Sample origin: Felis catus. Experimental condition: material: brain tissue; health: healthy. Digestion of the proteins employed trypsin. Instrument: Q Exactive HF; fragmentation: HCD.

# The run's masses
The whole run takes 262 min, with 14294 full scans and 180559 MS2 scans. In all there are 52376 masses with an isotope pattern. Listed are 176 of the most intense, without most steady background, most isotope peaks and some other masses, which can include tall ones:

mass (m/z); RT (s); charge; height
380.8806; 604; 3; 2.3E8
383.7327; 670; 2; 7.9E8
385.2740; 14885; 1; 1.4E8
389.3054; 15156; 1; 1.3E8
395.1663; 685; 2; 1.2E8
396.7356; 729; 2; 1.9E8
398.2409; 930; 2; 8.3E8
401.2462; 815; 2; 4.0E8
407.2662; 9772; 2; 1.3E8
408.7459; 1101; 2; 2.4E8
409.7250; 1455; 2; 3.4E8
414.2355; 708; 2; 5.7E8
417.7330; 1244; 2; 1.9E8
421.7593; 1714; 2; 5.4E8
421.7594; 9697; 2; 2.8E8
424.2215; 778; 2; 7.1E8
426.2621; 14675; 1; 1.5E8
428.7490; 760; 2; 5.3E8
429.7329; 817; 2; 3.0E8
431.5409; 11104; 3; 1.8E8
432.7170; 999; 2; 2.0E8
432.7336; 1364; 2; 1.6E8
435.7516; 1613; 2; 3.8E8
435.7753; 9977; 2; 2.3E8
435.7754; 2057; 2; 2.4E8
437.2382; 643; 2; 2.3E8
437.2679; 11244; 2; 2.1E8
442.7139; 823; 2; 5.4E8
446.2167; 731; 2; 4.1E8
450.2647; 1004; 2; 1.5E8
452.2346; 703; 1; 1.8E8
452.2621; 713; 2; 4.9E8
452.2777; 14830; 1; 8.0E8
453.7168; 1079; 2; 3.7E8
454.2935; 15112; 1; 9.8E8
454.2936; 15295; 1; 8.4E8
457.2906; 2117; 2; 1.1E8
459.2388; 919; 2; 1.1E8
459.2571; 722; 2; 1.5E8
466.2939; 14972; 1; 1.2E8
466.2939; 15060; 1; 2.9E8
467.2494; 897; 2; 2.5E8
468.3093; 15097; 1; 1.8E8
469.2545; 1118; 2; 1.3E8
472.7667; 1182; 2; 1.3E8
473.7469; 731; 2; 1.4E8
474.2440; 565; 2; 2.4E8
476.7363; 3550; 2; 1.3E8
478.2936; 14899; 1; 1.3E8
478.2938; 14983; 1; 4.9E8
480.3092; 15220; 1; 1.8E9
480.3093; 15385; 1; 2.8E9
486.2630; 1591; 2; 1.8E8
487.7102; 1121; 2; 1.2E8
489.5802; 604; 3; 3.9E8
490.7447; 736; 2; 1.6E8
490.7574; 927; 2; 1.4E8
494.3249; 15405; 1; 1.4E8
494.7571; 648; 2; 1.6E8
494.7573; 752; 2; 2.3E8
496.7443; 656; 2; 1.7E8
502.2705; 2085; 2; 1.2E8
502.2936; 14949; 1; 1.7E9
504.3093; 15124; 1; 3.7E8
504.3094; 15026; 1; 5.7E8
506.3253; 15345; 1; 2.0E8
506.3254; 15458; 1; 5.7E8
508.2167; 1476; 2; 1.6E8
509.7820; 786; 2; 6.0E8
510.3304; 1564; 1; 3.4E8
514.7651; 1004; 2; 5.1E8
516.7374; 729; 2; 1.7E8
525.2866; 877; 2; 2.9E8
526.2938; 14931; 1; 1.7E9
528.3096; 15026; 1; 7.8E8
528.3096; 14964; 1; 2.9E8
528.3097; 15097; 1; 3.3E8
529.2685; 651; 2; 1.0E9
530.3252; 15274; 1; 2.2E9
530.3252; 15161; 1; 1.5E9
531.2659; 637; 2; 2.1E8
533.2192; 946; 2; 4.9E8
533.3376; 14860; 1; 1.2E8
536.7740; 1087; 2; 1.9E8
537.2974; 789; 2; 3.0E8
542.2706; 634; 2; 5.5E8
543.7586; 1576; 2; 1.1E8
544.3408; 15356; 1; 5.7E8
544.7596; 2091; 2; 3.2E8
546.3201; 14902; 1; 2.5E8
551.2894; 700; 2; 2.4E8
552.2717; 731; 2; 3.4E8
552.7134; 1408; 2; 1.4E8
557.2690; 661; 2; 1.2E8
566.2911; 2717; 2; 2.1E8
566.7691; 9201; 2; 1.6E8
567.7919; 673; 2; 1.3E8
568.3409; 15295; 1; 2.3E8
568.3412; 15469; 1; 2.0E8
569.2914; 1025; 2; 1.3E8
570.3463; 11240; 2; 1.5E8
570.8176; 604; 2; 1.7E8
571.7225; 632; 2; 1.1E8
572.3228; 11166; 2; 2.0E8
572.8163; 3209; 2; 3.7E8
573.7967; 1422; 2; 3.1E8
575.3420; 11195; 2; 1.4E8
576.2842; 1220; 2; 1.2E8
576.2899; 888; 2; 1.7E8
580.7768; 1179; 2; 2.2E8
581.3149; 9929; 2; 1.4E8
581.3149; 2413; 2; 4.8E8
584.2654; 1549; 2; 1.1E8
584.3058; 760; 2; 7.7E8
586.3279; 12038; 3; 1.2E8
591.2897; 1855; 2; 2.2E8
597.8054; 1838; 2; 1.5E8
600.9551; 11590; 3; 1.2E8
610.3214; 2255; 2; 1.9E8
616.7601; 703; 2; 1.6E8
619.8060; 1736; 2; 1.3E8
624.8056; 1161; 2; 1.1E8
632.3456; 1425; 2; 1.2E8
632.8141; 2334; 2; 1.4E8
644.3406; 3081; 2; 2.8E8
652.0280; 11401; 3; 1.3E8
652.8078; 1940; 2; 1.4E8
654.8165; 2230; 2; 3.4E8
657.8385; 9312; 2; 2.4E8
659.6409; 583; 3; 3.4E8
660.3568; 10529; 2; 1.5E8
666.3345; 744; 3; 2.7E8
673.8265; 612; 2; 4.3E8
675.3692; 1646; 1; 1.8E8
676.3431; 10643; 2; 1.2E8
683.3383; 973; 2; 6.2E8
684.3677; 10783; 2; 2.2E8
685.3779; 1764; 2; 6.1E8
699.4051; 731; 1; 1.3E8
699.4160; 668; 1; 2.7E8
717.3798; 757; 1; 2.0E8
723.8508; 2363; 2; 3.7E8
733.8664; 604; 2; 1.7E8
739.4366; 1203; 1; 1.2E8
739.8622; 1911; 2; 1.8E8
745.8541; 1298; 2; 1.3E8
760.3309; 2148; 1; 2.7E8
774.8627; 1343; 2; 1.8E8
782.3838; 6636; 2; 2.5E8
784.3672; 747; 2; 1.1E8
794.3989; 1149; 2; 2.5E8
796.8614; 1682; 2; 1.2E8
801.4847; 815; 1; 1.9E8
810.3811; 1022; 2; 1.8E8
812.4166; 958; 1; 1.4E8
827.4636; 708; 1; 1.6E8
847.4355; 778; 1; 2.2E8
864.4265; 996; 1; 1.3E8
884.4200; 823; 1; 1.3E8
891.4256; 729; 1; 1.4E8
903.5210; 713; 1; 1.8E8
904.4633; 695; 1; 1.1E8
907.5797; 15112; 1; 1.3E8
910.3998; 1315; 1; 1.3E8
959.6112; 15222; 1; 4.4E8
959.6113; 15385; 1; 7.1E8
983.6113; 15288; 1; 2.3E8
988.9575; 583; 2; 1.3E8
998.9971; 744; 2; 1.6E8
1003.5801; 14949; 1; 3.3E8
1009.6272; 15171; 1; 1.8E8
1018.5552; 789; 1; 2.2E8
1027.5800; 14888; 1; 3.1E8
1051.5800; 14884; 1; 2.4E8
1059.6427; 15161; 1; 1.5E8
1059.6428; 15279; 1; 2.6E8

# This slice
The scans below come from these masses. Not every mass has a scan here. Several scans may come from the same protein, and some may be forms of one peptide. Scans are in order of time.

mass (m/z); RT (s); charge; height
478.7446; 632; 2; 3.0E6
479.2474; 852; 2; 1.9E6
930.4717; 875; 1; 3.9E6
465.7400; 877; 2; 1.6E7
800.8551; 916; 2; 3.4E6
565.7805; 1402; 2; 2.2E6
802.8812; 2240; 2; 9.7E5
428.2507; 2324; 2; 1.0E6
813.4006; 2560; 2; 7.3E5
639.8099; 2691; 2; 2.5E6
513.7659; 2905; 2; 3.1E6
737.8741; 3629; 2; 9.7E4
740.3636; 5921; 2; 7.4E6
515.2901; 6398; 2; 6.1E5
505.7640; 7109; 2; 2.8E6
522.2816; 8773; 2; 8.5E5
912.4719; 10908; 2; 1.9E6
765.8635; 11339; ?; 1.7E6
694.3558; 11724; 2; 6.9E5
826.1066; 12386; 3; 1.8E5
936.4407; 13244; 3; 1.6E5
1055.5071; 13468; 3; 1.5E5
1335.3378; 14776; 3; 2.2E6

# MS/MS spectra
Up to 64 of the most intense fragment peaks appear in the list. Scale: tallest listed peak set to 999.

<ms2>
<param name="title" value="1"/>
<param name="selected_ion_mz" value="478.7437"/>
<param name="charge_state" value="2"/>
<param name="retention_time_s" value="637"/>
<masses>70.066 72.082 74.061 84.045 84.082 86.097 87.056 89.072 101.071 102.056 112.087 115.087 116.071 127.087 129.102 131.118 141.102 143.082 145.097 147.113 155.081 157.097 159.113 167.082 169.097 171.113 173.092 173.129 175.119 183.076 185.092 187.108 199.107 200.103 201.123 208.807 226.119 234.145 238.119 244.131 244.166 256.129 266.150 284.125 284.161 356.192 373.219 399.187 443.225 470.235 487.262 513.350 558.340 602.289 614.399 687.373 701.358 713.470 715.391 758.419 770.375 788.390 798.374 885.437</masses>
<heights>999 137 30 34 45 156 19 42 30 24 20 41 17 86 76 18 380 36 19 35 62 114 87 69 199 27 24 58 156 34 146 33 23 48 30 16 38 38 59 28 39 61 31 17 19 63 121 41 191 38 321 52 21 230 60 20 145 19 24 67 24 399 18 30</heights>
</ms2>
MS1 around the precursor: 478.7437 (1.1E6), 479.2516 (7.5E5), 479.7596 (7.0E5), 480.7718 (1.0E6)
What each peak is:
* 175.119 = y1
* 373.219 = y3
* 487.262 = y4
* 602.289 = y5
* 701.358 = y6
* 788.390 = y7
* 885.437 = y8
* 443.225 = y8^2
* 169.097 = b2
* 256.129 = b3
* 356.192 = y3-NH3
* 770.375 = y7-H2O
* 238.119 = b3-H2O
* 141.102 = a2
* 470.235 = precursor-NH3^2
* 157.097 = PS-CO internal
* 159.113 = SV-CO internal
* 167.082 = PS-H2O internal
* 171.113 = PT-CO internal
* 185.092 = PS internal
* 187.108 = SV internal
* 199.107 = PT internal
* 266.150 = PSV-H2O internal
* 284.161 = PSV internal
* 399.187 = PSVD internal
* 70.066 = immonium P
* 72.082 = immonium V
* 74.061 = immonium T
* 87.056 = immonium N
* 112.087 = immonium R-NH3
Match: APSVDNPTR
Conf.: firm

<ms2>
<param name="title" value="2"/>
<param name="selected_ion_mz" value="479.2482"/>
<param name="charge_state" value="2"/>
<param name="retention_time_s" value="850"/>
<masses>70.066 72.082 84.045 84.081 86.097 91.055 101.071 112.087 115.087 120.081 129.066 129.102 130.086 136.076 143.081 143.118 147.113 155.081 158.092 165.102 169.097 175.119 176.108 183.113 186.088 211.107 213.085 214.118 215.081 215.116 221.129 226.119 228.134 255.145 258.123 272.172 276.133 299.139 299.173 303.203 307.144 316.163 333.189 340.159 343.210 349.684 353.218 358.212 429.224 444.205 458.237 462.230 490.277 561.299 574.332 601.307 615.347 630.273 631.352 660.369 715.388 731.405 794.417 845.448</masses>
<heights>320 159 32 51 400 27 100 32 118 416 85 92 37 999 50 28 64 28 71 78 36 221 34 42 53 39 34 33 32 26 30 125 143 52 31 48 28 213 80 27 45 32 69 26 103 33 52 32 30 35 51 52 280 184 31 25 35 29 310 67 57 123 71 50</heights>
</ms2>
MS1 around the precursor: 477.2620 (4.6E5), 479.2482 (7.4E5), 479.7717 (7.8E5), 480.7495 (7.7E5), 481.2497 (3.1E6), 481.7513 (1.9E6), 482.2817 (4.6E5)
What each peak is:
* 175.119 = y1
* 490.277 = y4
* 715.388 = y6
* 129.066 = b2
* 186.088 = b3
* 340.159 = b5
* 601.307 = y5-NH3
* 349.684 = y6-NH3^2
* 101.071 = a2
* 158.092 = a3
* 70.066 = immonium P
* 84.045 = immonium Q-NH3
* 112.087 = immonium R-NH3
* 120.081 = immonium F
Match: AGGGPQPAFR
Conf.: firm

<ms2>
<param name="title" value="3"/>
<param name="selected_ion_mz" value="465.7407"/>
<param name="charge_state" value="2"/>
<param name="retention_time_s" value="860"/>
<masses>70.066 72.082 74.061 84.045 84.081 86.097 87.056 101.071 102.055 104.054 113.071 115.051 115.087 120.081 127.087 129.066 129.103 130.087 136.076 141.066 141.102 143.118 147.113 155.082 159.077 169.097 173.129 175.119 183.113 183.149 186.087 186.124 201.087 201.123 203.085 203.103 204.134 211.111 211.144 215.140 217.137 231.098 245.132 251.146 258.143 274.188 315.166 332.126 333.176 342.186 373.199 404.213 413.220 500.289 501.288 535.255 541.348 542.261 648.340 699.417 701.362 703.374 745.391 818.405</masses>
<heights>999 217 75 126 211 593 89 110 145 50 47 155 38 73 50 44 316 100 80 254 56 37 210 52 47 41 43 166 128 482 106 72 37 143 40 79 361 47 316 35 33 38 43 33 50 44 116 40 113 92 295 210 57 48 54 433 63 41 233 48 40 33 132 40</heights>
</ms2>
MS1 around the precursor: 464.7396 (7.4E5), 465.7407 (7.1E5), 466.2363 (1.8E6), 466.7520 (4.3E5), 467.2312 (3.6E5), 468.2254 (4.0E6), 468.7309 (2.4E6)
What each peak is:
* 147.113 = y1
* 204.134 = y2
* 333.176 = y3
* 404.213 = y4
* 535.255 = y5
* 648.340 = y6
* 745.391 = y7
* 373.199 = y7^2
* 115.051 = b2
* 186.087 = b3
* 129.103 = y1-H2O
* 130.087 = y1-NH3
* 186.124 = y2-H2O
* 315.166 = y3-H2O
* 87.056 = a2
* 101.071 = GA-CO internal
* 129.066 = GA internal
* 141.102 = AP-CO internal
* 169.097 = AP internal
* 183.149 = PL-CO internal
* 201.087 = AE internal
* 203.085 = MA internal
* 211.144 = PL internal
* 217.137 = LM-CO internal
* 245.132 = LM internal
* 332.126 = MAE internal
* 342.186 = PLM internal
* 413.220 = APLM internal
* 542.261 = PLMAE internal
* 70.066 = immonium P
* 84.045 = immonium E-H2O
* 84.081 = immonium K-NH3
* 86.097 = immonium L/I
* 102.055 = immonium E
* 104.054 = immonium M
Match: GGAPLMAEGK
Conf.: firm

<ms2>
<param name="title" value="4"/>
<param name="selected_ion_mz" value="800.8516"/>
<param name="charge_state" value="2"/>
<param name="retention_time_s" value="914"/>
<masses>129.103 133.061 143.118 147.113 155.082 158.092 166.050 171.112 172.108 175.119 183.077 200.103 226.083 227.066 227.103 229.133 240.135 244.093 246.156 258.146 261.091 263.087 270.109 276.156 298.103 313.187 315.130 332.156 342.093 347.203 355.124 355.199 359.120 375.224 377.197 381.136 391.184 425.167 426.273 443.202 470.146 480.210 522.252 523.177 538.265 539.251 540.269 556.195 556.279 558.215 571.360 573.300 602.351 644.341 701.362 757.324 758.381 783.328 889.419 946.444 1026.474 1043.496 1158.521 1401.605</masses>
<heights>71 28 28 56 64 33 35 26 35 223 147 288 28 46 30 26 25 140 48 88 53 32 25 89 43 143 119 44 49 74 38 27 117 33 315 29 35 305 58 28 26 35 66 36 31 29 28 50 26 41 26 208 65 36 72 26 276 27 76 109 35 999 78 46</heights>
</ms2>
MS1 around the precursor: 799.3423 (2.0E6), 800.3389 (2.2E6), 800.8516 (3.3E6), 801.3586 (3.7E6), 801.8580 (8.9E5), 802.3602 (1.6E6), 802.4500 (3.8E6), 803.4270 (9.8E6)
What each peak is:
* 175.119 = y1
* 246.156 = y2
* 347.203 = y3
* 573.300 = y5
* 644.341 = y6
* 701.362 = y7
* 758.381 = y8
* 889.419 = y9
* 946.444 = y10
* 1043.496 = y11
* 522.252 = y11^2
* 1158.521 = y12
* 1401.605 = y14
* 200.103 = b2
* 315.130 = b3
* 558.215 = b5
* 158.092 = y1-NH3
* 229.133 = y2-NH3
* 556.279 = y5-NH3
* 1026.474 = y11-NH3
* 183.077 = b2-NH3
* 298.103 = b3-NH3
* 172.108 = a2
* 155.082 = PG internal
* 227.103 = PE internal
* 244.093 = QD internal
* 270.109 = DPG internal
* 359.120 = DQD internal
Match: AQDQDPGMGGAPETAR
Conf.: firm

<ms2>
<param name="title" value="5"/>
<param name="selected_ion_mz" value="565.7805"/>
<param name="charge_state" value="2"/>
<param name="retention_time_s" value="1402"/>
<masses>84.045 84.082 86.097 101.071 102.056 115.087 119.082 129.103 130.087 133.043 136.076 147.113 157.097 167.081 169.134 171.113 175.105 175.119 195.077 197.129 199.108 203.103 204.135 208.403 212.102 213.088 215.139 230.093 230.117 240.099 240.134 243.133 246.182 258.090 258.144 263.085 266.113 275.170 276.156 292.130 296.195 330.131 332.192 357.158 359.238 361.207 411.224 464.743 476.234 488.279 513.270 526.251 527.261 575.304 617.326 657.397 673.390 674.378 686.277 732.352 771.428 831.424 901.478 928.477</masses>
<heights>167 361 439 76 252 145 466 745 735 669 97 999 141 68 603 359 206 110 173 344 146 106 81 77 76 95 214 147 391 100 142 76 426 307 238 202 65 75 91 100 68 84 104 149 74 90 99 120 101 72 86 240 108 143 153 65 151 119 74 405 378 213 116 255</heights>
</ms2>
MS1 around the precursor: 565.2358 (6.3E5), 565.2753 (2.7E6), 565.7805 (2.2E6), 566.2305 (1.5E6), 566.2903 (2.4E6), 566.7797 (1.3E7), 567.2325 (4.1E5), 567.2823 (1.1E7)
What each peak is:
* 175.119 = y1
* 359.238 = y3
* 488.279 = y4
* 617.326 = y5
* 732.352 = y6
* 831.424 = y7
* 928.477 = y8
* 464.743 = y8^2
* 203.103 = b2
* 175.105 = a2
* 84.045 = immonium E-H2O
* 86.097 = immonium L/I
* 102.056 = immonium E
Match: TTPVDEEALR
Conf.: good
Likely co-fragmented peptide: TPC[+57.0215]PVVDDVK [z=2] - y1 147.113, b2 199.108, y2 246.182, y3 361.207, y4 476.234, y5 575.304, y7 771.428

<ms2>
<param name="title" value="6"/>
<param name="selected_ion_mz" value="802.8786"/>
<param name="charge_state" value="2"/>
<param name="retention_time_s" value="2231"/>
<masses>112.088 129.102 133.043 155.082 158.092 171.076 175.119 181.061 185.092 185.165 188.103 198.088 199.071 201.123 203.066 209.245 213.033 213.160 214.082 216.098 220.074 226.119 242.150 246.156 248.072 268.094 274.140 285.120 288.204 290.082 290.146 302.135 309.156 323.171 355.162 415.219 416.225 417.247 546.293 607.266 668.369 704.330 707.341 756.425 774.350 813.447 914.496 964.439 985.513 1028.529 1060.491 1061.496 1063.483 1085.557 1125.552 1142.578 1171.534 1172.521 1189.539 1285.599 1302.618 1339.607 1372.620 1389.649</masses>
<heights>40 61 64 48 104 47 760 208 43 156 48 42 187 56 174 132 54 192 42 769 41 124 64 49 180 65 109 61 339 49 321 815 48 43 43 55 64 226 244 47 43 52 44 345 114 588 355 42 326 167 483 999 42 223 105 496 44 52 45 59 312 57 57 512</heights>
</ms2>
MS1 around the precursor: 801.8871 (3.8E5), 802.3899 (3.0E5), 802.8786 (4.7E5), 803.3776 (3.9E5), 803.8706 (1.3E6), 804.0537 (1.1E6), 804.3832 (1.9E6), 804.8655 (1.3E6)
What each peak is:
* 175.119 = y1
* 288.204 = y2
* 417.247 = y3
* 546.293 = y4
* 756.425 = y6
* 813.447 = y7
* 914.496 = y8
* 1028.529 = y9
* 1085.557 = y10
* 1142.578 = y11
* 1302.618 = y12
* 1389.649 = y13
* 216.098 = b2
* 158.092 = y1-NH3
* 1125.552 = y11-NH3
* 1285.599 = y12-NH3
* 1372.620 = y13-NH3
* 198.088 = b2-H2O
* 199.071 = b2-NH3
* 285.120 = b3-H2O
* 188.103 = a2
* 155.082 = GP internal
* 220.074 = SC[+57.0215]-CO internal
* 248.072 = SC[+57.0215] internal
* 112.088 = immonium R-NH3
* 133.043 = immonium C(cam)
Match: SQSC[+57.0215]GGNTGPIEELR
Conf.: firm
Likely co-fragmented peptide: SDVLQPGAEVTTDDR [z=2] - b2 203.066, y2 290.146, b3 302.135, b4 415.219, y5 607.266, y10 1060.491

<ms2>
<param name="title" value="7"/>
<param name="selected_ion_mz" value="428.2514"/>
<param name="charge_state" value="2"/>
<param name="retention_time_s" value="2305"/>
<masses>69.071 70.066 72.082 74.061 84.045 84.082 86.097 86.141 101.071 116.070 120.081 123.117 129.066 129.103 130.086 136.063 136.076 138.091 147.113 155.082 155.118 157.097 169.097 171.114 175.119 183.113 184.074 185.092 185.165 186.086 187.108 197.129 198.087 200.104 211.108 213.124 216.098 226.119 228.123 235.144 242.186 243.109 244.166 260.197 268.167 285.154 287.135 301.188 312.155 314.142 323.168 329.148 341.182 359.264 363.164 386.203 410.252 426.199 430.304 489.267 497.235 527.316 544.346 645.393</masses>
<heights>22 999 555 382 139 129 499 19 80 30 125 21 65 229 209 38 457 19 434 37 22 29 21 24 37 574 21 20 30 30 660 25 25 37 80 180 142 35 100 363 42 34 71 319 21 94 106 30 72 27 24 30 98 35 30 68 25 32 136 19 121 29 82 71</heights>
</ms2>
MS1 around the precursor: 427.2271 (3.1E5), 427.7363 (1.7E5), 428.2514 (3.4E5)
What each peak is:
* 147.113 = y1
* 260.197 = y2
* 359.264 = y3
* 430.304 = y4
* 544.346 = y5
* 645.393 = y6
* 211.108 = b2
* 312.155 = b3
* 426.199 = b4
* 497.235 = b5
* 129.103 = y1-H2O
* 130.086 = y1-NH3
* 242.186 = y2-H2O
* 527.316 = y5-NH3
* 84.045 = a1
* 183.113 = a2
* 285.154 = NAV internal
* 287.135 = TNA internal
* 386.203 = VTNA internal
* 72.082 = immonium V
* 74.061 = immonium T
* 84.082 = immonium K-NH3
* 86.097 = immonium L/I
* 101.071 = immonium Q
Match: [-17.0265]-QVTNAVLK
Conf.: firm

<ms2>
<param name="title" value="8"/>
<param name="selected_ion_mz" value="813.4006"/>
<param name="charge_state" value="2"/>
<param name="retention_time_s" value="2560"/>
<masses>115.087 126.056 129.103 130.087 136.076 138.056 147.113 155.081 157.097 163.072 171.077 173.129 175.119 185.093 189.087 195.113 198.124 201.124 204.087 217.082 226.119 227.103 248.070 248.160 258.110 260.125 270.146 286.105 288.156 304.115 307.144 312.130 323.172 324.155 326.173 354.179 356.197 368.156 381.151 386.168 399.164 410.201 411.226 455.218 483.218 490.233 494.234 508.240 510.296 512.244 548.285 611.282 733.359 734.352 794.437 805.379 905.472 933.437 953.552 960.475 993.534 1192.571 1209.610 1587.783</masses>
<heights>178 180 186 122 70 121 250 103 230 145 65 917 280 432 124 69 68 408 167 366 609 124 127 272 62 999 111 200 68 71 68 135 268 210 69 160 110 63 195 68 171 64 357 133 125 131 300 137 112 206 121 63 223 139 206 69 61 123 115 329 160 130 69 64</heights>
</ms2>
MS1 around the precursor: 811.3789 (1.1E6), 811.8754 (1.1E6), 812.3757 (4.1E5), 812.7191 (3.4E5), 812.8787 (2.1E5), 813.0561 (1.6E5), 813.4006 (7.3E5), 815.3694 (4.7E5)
What each peak is:
* 147.113 = y1
* 248.160 = y2
* 411.226 = y3
* 510.296 = y4
* 794.437 = y7
* 993.534 = y9
* 1209.610 = y11
* 201.124 = b2
* 288.156 = b3
* 129.103 = y1-H2O
* 130.087 = y1-NH3
* 905.472 = y8-NH3
* 1192.571 = y11-NH3
* 270.146 = b3-H2O
* 173.129 = a2
* 286.105 = SES-H2O internal
* 304.115 = SES internal
* 386.168 = EAQG internal
* 136.076 = immonium Y
Match: SISESEAQGNLVYTK
Conf.: firm

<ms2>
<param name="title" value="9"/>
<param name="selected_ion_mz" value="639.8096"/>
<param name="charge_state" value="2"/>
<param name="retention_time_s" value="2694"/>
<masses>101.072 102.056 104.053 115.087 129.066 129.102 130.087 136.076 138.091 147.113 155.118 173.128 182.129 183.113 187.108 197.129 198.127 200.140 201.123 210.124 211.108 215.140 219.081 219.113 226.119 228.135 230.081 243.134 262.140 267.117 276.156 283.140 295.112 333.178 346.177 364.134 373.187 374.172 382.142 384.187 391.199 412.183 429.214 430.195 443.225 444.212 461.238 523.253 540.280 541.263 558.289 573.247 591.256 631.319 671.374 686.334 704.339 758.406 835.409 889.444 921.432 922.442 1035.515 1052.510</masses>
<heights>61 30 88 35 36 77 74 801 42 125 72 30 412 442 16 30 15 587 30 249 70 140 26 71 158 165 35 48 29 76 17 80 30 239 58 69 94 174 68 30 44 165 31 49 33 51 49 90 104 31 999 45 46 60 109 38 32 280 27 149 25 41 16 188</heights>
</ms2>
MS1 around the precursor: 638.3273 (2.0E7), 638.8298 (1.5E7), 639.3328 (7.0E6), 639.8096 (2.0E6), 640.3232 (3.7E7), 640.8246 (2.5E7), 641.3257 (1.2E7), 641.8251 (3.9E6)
What each peak is:
* 147.113 = y1
* 276.156 = y2
* 333.178 = y3
* 461.238 = y4
* 558.289 = y5
* 671.374 = y6
* 758.406 = y7
* 211.108 = b2
* 374.172 = b3
* 129.102 = y1-H2O
* 130.087 = y1-NH3
* 443.225 = y4-H2O
* 444.212 = y4-NH3
* 540.280 = y5-H2O
* 541.263 = y5-NH3
* 183.113 = a2
* 346.177 = a3
* 173.128 = SL-CO internal
* 201.123 = SL internal
* 226.119 = PQ internal
* 283.140 = PQG internal
* 412.183 = PQGE internal
* 101.072 = immonium Q
* 102.056 = immonium E
* 104.053 = immonium M
* 136.076 = immonium Y
Match: [-17.0265]-QVYM[+15.9949]SLPQGEK
Conf.: firm

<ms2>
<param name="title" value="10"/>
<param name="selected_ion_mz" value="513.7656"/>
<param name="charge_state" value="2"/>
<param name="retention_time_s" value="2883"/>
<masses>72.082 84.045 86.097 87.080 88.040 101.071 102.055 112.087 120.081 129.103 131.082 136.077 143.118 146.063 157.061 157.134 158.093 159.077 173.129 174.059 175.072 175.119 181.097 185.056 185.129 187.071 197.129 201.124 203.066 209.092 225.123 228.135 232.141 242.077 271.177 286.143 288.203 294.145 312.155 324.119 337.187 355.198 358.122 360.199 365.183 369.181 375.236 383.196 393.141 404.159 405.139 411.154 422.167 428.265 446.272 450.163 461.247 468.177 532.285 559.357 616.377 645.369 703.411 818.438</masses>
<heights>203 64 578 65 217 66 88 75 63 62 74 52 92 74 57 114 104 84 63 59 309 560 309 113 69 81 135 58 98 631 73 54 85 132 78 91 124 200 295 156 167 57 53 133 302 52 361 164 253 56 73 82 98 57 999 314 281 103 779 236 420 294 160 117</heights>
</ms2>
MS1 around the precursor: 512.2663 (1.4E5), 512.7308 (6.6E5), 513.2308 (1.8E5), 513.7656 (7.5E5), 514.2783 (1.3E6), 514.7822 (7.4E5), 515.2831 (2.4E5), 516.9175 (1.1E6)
What each peak is:
* 175.119 = y1
* 288.203 = y2
* 375.236 = y3
* 446.272 = y4
* 559.357 = y5
* 616.377 = y6
* 703.411 = y7
* 818.438 = y8
* 209.092 = b2
* 324.119 = b3
* 411.154 = b4
* 468.177 = b5
* 158.093 = y1-NH3
* 271.177 = y2-NH3
* 428.265 = y4-H2O
* 393.141 = b4-H2O
* 450.163 = b5-H2O
* 84.045 = a1
* 181.097 = a2
* 131.082 = AS-CO internal
* 157.134 = IA-CO internal
* 159.077 = AS internal
* 173.129 = SI-CO internal
* 175.072 = DS-CO internal
* 185.056 = DS-H2O internal
* 185.129 = IA internal
* 201.124 = SI internal
* 203.066 = DS internal
* 86.097 = immonium L/I
* 88.040 = immonium D
* 101.071 = immonium Q
* 112.087 = immonium R-NH3
Match: [-17.0265]-QPDSGIASIR
Conf.: firm

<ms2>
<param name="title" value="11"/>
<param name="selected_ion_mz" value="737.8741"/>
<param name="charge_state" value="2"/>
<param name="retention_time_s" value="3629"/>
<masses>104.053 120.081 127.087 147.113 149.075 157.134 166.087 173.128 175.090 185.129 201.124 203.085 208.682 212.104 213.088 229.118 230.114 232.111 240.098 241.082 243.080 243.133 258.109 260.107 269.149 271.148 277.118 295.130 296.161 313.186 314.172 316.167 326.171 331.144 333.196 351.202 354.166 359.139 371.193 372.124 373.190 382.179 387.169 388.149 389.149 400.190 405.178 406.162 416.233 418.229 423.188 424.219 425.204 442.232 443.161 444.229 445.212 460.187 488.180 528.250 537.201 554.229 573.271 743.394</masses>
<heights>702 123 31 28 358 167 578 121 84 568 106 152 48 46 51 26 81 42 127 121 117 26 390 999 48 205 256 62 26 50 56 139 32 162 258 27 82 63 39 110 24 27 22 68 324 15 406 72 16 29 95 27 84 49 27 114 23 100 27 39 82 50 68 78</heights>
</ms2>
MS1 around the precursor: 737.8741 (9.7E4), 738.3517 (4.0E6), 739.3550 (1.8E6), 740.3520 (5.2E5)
What each peak is: none made
Match: not identified

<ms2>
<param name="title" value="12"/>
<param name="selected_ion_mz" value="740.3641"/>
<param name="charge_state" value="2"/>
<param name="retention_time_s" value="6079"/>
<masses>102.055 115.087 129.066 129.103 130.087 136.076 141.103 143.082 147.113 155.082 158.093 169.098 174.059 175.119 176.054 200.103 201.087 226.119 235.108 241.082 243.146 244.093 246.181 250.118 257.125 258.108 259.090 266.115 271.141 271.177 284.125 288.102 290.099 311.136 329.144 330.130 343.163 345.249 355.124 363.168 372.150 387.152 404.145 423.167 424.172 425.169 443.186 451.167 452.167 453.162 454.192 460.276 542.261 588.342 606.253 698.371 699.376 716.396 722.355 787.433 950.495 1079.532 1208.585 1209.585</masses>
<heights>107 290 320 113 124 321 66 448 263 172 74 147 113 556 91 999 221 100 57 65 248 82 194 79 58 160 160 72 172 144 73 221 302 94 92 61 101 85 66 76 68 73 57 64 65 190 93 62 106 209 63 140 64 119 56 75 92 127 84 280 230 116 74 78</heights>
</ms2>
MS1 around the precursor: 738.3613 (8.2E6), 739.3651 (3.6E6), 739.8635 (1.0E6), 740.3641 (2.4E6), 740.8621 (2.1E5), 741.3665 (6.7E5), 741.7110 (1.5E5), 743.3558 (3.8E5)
What each peak is: none made
Match: no reliable match

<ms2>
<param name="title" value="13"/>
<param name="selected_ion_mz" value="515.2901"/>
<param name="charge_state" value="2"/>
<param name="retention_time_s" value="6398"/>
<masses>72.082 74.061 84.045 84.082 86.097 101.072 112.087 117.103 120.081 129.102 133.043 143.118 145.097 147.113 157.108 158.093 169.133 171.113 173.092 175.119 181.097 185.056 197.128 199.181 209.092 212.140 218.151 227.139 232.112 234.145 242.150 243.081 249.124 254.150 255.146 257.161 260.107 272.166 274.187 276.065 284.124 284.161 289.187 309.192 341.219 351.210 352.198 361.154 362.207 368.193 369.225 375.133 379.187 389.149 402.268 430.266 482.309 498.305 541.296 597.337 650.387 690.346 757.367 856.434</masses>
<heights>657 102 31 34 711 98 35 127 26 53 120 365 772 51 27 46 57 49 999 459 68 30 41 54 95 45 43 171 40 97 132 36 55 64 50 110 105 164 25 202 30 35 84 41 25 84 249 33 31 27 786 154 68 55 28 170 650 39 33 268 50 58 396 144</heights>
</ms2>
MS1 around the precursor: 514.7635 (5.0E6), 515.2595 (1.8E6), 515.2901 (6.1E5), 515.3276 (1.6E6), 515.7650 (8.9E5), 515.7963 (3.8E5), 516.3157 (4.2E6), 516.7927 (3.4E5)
What each peak is:
* 147.113 = y1
* 234.145 = y2
* 430.266 = y4
* 690.346 = y6
* 227.139 = b2
* 129.102 = y1-H2O
* 541.296 = y5-H2O
* 72.082 = immonium V
* 84.045 = immonium E-H2O
* 84.082 = immonium K-NH3
* 86.097 = immonium L/I
Match: [+42.0106]-ALIMEPVSK
Conf.: firm
Likely co-fragmented peptide: TAVC[+57.0215]DIPPR [z=2] - b2 173.092, y1 175.119, y3 369.225, y4 482.309, y5 597.337, y6 757.367, y7 856.434

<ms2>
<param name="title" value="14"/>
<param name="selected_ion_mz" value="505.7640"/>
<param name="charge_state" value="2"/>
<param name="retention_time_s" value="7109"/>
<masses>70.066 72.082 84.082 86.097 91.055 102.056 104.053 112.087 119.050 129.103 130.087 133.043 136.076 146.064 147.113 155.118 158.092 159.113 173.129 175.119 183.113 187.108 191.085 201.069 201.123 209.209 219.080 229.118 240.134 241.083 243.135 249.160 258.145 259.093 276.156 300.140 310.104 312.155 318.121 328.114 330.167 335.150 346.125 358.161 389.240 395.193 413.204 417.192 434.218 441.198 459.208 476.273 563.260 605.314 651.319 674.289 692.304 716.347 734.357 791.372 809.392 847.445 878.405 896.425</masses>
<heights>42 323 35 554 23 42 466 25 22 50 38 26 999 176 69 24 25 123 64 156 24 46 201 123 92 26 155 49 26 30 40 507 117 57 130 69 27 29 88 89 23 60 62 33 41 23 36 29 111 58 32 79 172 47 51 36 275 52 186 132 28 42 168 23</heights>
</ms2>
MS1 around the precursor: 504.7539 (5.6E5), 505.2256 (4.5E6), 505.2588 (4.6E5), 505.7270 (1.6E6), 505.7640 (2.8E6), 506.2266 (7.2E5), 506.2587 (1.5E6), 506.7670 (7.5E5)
What each peak is:
* 147.113 = y1
* 276.156 = y2
* 389.240 = y3
* 476.273 = y4
* 605.314 = y5
* 734.357 = y6
* 847.445 = y7
* 129.103 = y1-H2O
* 130.087 = y1-NH3
* 258.145 = y2-H2O
* 716.347 = y6-H2O
* 249.160 = a2
* 173.129 = SI-CO internal
* 183.113 = SI-H2O internal
* 201.123 = SI internal
* 241.083 = EE-H2O internal
* 243.135 = IE internal
* 259.093 = EE internal
* 312.155 = ESI-H2O internal
* 328.114 = EES-H2O internal
* 330.167 = ESI internal
* 346.125 = EES internal
* 459.208 = IEES internal
* 84.082 = immonium K-NH3
* 86.097 = immonium L/I
* 102.056 = immonium E
* 136.076 = immonium Y
Match: YIEESIEK
Conf.: good
Likely co-fragmented peptide: MSVEEVC[+57.0215]R [z=2] - y1 175.119, b2 219.080, y2 335.150, y3 434.218, y4 563.260, y5 692.304, y6 791.372, y7 878.405

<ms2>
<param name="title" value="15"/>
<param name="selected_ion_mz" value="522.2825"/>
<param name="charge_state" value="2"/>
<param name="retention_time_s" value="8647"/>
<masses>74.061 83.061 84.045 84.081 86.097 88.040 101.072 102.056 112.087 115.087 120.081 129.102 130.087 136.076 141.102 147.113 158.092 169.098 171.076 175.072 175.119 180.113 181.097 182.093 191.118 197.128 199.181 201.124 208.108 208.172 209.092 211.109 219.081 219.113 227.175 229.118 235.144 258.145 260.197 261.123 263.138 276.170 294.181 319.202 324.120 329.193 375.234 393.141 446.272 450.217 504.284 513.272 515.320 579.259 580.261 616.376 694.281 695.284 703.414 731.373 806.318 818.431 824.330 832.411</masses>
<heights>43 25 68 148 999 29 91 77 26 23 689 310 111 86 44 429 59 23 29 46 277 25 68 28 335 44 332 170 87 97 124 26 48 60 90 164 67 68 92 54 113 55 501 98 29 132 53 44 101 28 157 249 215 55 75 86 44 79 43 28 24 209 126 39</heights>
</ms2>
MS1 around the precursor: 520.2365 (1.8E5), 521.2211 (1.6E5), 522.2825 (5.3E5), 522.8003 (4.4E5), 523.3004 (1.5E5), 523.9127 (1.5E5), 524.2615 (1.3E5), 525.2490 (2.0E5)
Relative to scan 10, this peptide measures about 17.03 Da heavier. Shared peaks include that scan's y1, y3, y4, y6, y7 and y8.
What each peak is:
* 175.119 = y1
* 375.234 = y3
* 446.272 = y4
* 616.376 = y6
* 703.414 = y7
* 818.431 = y8
* 158.092 = y1-NH3
* 208.108 = b2-H2O
* 209.092 = b2-NH3
* 324.120 = b3-NH3
* 101.072 = a1
* 513.272 = precursor-H2O^2
* 258.145 = SGI internal
* 84.045 = immonium Q-NH3
* 86.097 = immonium L/I
* 88.040 = immonium D
* 112.087 = immonium R-NH3
Match: QPDSGIASIR
Conf.: firm

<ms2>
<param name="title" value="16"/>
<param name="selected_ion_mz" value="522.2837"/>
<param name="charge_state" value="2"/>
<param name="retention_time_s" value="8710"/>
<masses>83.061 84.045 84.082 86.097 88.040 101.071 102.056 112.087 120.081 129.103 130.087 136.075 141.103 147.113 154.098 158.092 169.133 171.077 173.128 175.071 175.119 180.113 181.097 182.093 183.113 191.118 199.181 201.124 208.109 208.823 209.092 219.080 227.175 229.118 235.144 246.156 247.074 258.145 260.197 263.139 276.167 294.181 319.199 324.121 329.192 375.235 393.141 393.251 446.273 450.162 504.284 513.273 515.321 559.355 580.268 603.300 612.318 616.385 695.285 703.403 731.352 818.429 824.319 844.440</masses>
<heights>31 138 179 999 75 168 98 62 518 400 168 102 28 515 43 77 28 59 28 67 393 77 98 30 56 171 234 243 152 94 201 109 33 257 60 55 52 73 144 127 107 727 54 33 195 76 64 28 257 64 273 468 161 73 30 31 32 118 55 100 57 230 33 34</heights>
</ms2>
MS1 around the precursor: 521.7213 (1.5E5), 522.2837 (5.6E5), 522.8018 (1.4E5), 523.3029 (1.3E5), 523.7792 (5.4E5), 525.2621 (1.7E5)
Same precursor as scan 15. Shared peaks include that scan's y1, y3, y4, y6, y7 and y8.
What each peak is:
* 175.119 = y1
* 375.235 = y3
* 446.273 = y4
* 559.355 = y5
* 616.385 = y6
* 703.403 = y7
* 818.429 = y8
* 158.092 = y1-NH3
* 208.109 = b2-H2O
* 209.092 = b2-NH3
* 324.121 = b3-NH3
* 580.268 = b6-H2O
* 101.071 = a1
* 513.273 = precursor-H2O^2
* 258.145 = SGI internal
* 84.045 = immonium Q-NH3
* 86.097 = immonium L/I
* 88.040 = immonium D
* 112.087 = immonium R-NH3
Match: QPDSGIASIR
Conf.: firm

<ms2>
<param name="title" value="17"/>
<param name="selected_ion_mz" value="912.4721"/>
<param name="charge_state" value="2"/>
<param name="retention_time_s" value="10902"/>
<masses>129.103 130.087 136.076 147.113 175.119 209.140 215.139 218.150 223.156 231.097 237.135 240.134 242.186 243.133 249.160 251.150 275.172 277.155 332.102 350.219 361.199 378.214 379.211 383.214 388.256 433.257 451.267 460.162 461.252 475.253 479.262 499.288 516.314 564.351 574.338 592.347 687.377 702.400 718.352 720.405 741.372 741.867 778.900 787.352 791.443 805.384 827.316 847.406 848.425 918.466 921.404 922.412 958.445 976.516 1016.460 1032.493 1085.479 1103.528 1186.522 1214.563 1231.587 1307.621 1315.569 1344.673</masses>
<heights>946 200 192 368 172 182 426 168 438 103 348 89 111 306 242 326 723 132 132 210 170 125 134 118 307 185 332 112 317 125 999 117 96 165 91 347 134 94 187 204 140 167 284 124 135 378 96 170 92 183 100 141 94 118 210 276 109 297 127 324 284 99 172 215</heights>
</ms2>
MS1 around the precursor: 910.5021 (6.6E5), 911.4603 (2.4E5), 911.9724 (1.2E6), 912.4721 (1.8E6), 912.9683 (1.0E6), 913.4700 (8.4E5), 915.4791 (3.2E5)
What each peak is: none made
Match: unknown

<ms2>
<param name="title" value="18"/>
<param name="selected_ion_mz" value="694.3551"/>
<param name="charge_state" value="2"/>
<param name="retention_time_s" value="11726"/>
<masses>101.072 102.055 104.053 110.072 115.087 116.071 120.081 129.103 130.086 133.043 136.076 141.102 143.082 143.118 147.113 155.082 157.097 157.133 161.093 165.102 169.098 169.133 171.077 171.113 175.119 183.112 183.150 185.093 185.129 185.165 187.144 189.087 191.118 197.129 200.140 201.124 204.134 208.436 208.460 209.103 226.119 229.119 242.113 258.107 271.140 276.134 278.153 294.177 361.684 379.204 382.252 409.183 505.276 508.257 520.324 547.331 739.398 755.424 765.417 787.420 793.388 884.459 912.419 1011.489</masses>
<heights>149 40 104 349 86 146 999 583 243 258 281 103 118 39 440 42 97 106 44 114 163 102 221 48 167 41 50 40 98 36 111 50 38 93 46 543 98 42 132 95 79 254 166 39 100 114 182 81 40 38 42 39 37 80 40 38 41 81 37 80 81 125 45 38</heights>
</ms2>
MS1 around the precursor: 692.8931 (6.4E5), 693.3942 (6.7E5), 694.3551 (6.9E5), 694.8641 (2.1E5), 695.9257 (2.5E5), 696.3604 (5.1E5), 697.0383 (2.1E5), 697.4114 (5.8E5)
What each peak is:
* 147.113 = y1
* 278.153 = y2
* 547.331 = y5
* 755.424 = y7
* 884.459 = y8
* 229.119 = b2
* 912.419 = b8
* 1011.489 = b9
* 129.103 = y1-H2O
* 130.086 = y1-NH3
* 201.124 = a2
* 143.118 = AV-CO internal
* 171.113 = AV internal
* 209.103 = AH internal
* 258.107 = QE internal
* 276.134 = FQ internal
* 409.183 = EAHA internal
* 101.072 = immonium Q
* 102.055 = immonium E
* 104.053 = immonium M
* 110.072 = immonium H
* 120.081 = immonium F
Match: DLFQEAHAVVMK
Conf.: firm

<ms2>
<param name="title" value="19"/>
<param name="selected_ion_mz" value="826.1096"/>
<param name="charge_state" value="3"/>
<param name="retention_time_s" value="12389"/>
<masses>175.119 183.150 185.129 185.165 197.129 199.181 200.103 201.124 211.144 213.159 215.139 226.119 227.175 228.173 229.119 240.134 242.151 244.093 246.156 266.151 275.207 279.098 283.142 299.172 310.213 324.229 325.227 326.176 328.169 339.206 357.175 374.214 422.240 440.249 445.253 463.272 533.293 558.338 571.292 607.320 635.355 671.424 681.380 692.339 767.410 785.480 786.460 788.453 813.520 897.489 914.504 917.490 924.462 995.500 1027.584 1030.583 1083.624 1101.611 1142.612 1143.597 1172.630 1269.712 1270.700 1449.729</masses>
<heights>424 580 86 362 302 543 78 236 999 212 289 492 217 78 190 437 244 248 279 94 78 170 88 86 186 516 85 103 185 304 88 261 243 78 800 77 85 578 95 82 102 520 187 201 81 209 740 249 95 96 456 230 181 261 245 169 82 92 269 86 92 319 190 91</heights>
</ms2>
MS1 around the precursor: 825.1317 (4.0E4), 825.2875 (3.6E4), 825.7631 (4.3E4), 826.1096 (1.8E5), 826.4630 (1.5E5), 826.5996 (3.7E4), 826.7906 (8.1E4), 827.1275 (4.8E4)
What each peak is:
* 175.119 = y1
* 246.156 = y2
* 374.214 = y3
* 445.253 = y4
* 558.338 = y5
* 671.424 = y6
* 786.460 = y7
* 914.504 = y8
* 1027.584 = y9
* 1142.612 = y10
* 1449.729 = y13
* 215.139 = b2
* 571.292 = b5
* 897.489 = y8-NH3
* 197.129 = b2-H2O
* 328.169 = b3-H2O
* 767.410 = b7-H2O
* 299.172 = LQG internal
* 357.175 = DLQ internal
* 440.249 = PQLT internal
Match: LTMPQLTLQGSYDLQDLLAQAR as its M+1 isotope
Conf.: good

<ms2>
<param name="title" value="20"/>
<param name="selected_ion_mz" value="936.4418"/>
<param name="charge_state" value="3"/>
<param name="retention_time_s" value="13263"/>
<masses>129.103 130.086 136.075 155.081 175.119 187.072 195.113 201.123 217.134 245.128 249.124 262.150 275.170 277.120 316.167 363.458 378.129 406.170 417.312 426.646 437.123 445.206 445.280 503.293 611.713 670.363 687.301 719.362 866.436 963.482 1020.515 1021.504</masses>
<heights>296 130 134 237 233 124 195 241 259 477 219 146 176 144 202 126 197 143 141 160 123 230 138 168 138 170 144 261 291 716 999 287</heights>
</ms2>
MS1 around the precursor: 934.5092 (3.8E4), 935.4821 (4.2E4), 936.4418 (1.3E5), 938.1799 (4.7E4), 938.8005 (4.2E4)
What each peak is:
* 175.119 = y1
* 262.150 = y2
* 503.293 = y4
* 719.362 = y6
* 866.436 = y7
* 963.482 = y8
* 1020.515 = y9
* 277.120 = b2
* 245.128 = y2-NH3
* 406.170 = b3-H2O
* 249.124 = a2
* 155.081 = GP internal
* 316.167 = PFA internal
* 378.129 = FDD internal
* 445.206 = PFAE internal
Match: EFFGSGDPFAELFDDLGPFSELQSR
Conf.: good

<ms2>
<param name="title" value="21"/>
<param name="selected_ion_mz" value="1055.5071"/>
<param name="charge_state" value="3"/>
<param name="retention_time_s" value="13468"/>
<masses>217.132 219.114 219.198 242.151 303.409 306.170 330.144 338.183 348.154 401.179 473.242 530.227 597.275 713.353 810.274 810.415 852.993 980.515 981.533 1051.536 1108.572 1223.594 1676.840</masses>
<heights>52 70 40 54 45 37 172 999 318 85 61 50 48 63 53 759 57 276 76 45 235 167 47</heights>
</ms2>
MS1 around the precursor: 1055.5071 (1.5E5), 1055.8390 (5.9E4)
What each peak is:
* 338.183 = y2
* 713.353 = y5
* 810.415 = y6
* 980.515 = y8
* 1051.536 = y9
* 1108.572 = y10
* 1223.594 = y11
* 348.154 = b3
* 330.144 = b3-H2O
* 401.179 = b4-H2O
* 530.227 = b5-H2O
* 242.151 = LQ internal
Match: EAFAELQTDIHELTN[+0.9840]DLDGAGIPFLDYR
Conf.: tentative
Alternative assignments: EAFAELQTDIHELTNDLDGAGIPFLDYR as its M+1 isotope (speculative); EAFAELQ[+0.9840]TDIHELTNDLDGAGIPFLDYR (speculative)
Deamidation and a 13C precursor both add about 1 Da.

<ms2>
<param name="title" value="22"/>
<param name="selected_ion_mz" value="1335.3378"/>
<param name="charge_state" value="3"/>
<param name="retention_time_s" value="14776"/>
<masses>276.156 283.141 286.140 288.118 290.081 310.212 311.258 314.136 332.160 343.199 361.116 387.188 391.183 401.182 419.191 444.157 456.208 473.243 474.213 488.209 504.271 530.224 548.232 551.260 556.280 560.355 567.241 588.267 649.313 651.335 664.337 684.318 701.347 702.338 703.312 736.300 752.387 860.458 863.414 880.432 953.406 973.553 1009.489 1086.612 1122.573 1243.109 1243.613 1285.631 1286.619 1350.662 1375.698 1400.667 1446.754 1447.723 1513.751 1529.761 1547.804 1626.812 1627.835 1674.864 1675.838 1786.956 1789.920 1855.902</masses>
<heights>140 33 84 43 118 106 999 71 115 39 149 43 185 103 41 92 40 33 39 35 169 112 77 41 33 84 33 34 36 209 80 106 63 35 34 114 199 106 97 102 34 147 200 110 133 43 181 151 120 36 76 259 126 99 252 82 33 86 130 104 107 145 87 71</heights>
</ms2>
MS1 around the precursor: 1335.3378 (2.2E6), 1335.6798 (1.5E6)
What each peak is:
* 276.156 = y2
* 391.183 = y3
* 504.271 = y4
* 651.335 = y5
* 752.387 = y6
* 880.432 = y7
* 1009.489 = y8
* 1122.573 = y9
* 1285.631 = y10
* 1400.667 = y11
* 1513.751 = y12
* 1626.812 = y13
* 1855.902 = y15
* 474.213 = b5
* 702.338 = b7
* 1447.723 = b14
* 1674.864 = b16
* 863.414 = y7-NH3
* 456.208 = b5-H2O
* 684.318 = b7-H2O
* 1350.662 = b25-H2O^2
* 286.140 = GEV internal
* 288.118 = TGE internal
* 310.212 = PVL internal
* 343.199 = TQI internal
* 361.116 = C[+57.0215]EA internal
* 387.188 = TGEV internal
* 560.355 = PVLIH internal
Match: LN[+0.9840]STGEVPVLIHGENIIC[+57.0215]EATQIIDYLEQTFLDEK as its M+1 isotope
Conf.: tentative
Alternative assignments: LNSTGEVPVLIHGEN[+0.9840]IIC[+57.0215]EATQIIDYLEQTFLDEK as its M+1 isotope (speculative); LNSTGEVPVLIHGENIIC[+57.0215]EATQIIDYLEQTFLDEK as its M+2 isotope (speculative)
Deamidation and a 13C precursor both add about 1 Da.

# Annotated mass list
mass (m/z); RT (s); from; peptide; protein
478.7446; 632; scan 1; APSVDNPTR; PLXNA1
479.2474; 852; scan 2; AGGGPQPAFR; PLXNA1
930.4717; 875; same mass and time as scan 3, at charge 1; GGAPLMAEGK; GDAP1
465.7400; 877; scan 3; GGAPLMAEGK; GDAP1
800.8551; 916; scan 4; AQDQDPGMGGAPETAR; DNAJB2
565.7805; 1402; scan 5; TTPVDEEALR; AGT
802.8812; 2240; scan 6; SQSC[+57.0215]GGNTGPIEELR; STK24
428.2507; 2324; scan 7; [-17.0265]-QVTNAVLK; CUL1
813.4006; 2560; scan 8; SISESEAQGNLVYTK; PZP
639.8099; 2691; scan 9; [-17.0265]-QVYM[+15.9949]SLPQGEK; GLUL
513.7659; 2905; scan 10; [-17.0265]-QPDSGIASIR; RPN1
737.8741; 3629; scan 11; no label; -
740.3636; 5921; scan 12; no label; -
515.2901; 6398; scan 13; [+42.0106]-ALIMEPVSK; CNKSR2
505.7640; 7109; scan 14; YIEESIEK; GLUL
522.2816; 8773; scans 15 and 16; QPDSGIASIR; RPN1
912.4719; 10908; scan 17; no label; -
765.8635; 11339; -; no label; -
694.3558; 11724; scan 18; DLFQEAHAVVMK; glutathione transferase (A0ABI7ZEY2)
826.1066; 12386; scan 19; LTMPQLTLQGSYDLQDLLAQAR as its M+1 isotope; AGT
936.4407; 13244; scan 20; EFFGSGDPFAELFDDLGPFSELQSR; DNAJB2
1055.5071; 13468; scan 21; EAFAELQTDIHELTN[+0.9840]DLDGAGIPFLDYR (uncertain); PLXNA1
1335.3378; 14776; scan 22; LN[+0.9840]STGEVPVLIHGENIIC[+57.0215]EATQIIDYLEQTFLDEK as its M+1 isotope (uncertain); GDAP1

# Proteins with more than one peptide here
- Scans 1, 2 and 21: 3 peptides of Sema domain-containing protein (PLXNA1, A0ABI7X2V3). These scans cover residues 49-58, 1122-1130 and 1314-1341 of its 1912 residues.
- Scans 3 and 22: 2 peptides of Ganglioside induced differentiation associated protein 1 (GDAP1, A0ABI7W8S8). These scans cover residues 10-19 and 71-105 of its 358 residues.
- Scans 4 and 20: 2 peptides of J domain-containing protein (DNAJB2, A0ABI8A3M4). These scans cover residues 105-129 and 290-305 of its 325 residues.
- Scans 5 and 19: 2 peptides of Angiotensinogen (AGT, A0ABI7XUA2). These scans cover residues 67-76 and 371-392 of its 478 residues.
- Scans 9 and 14: 2 peptides of Glutamine synthetase (GLUL, A0ABI7WDJ3). These scans cover residues 148-158 and 402-409 of its 506 residues.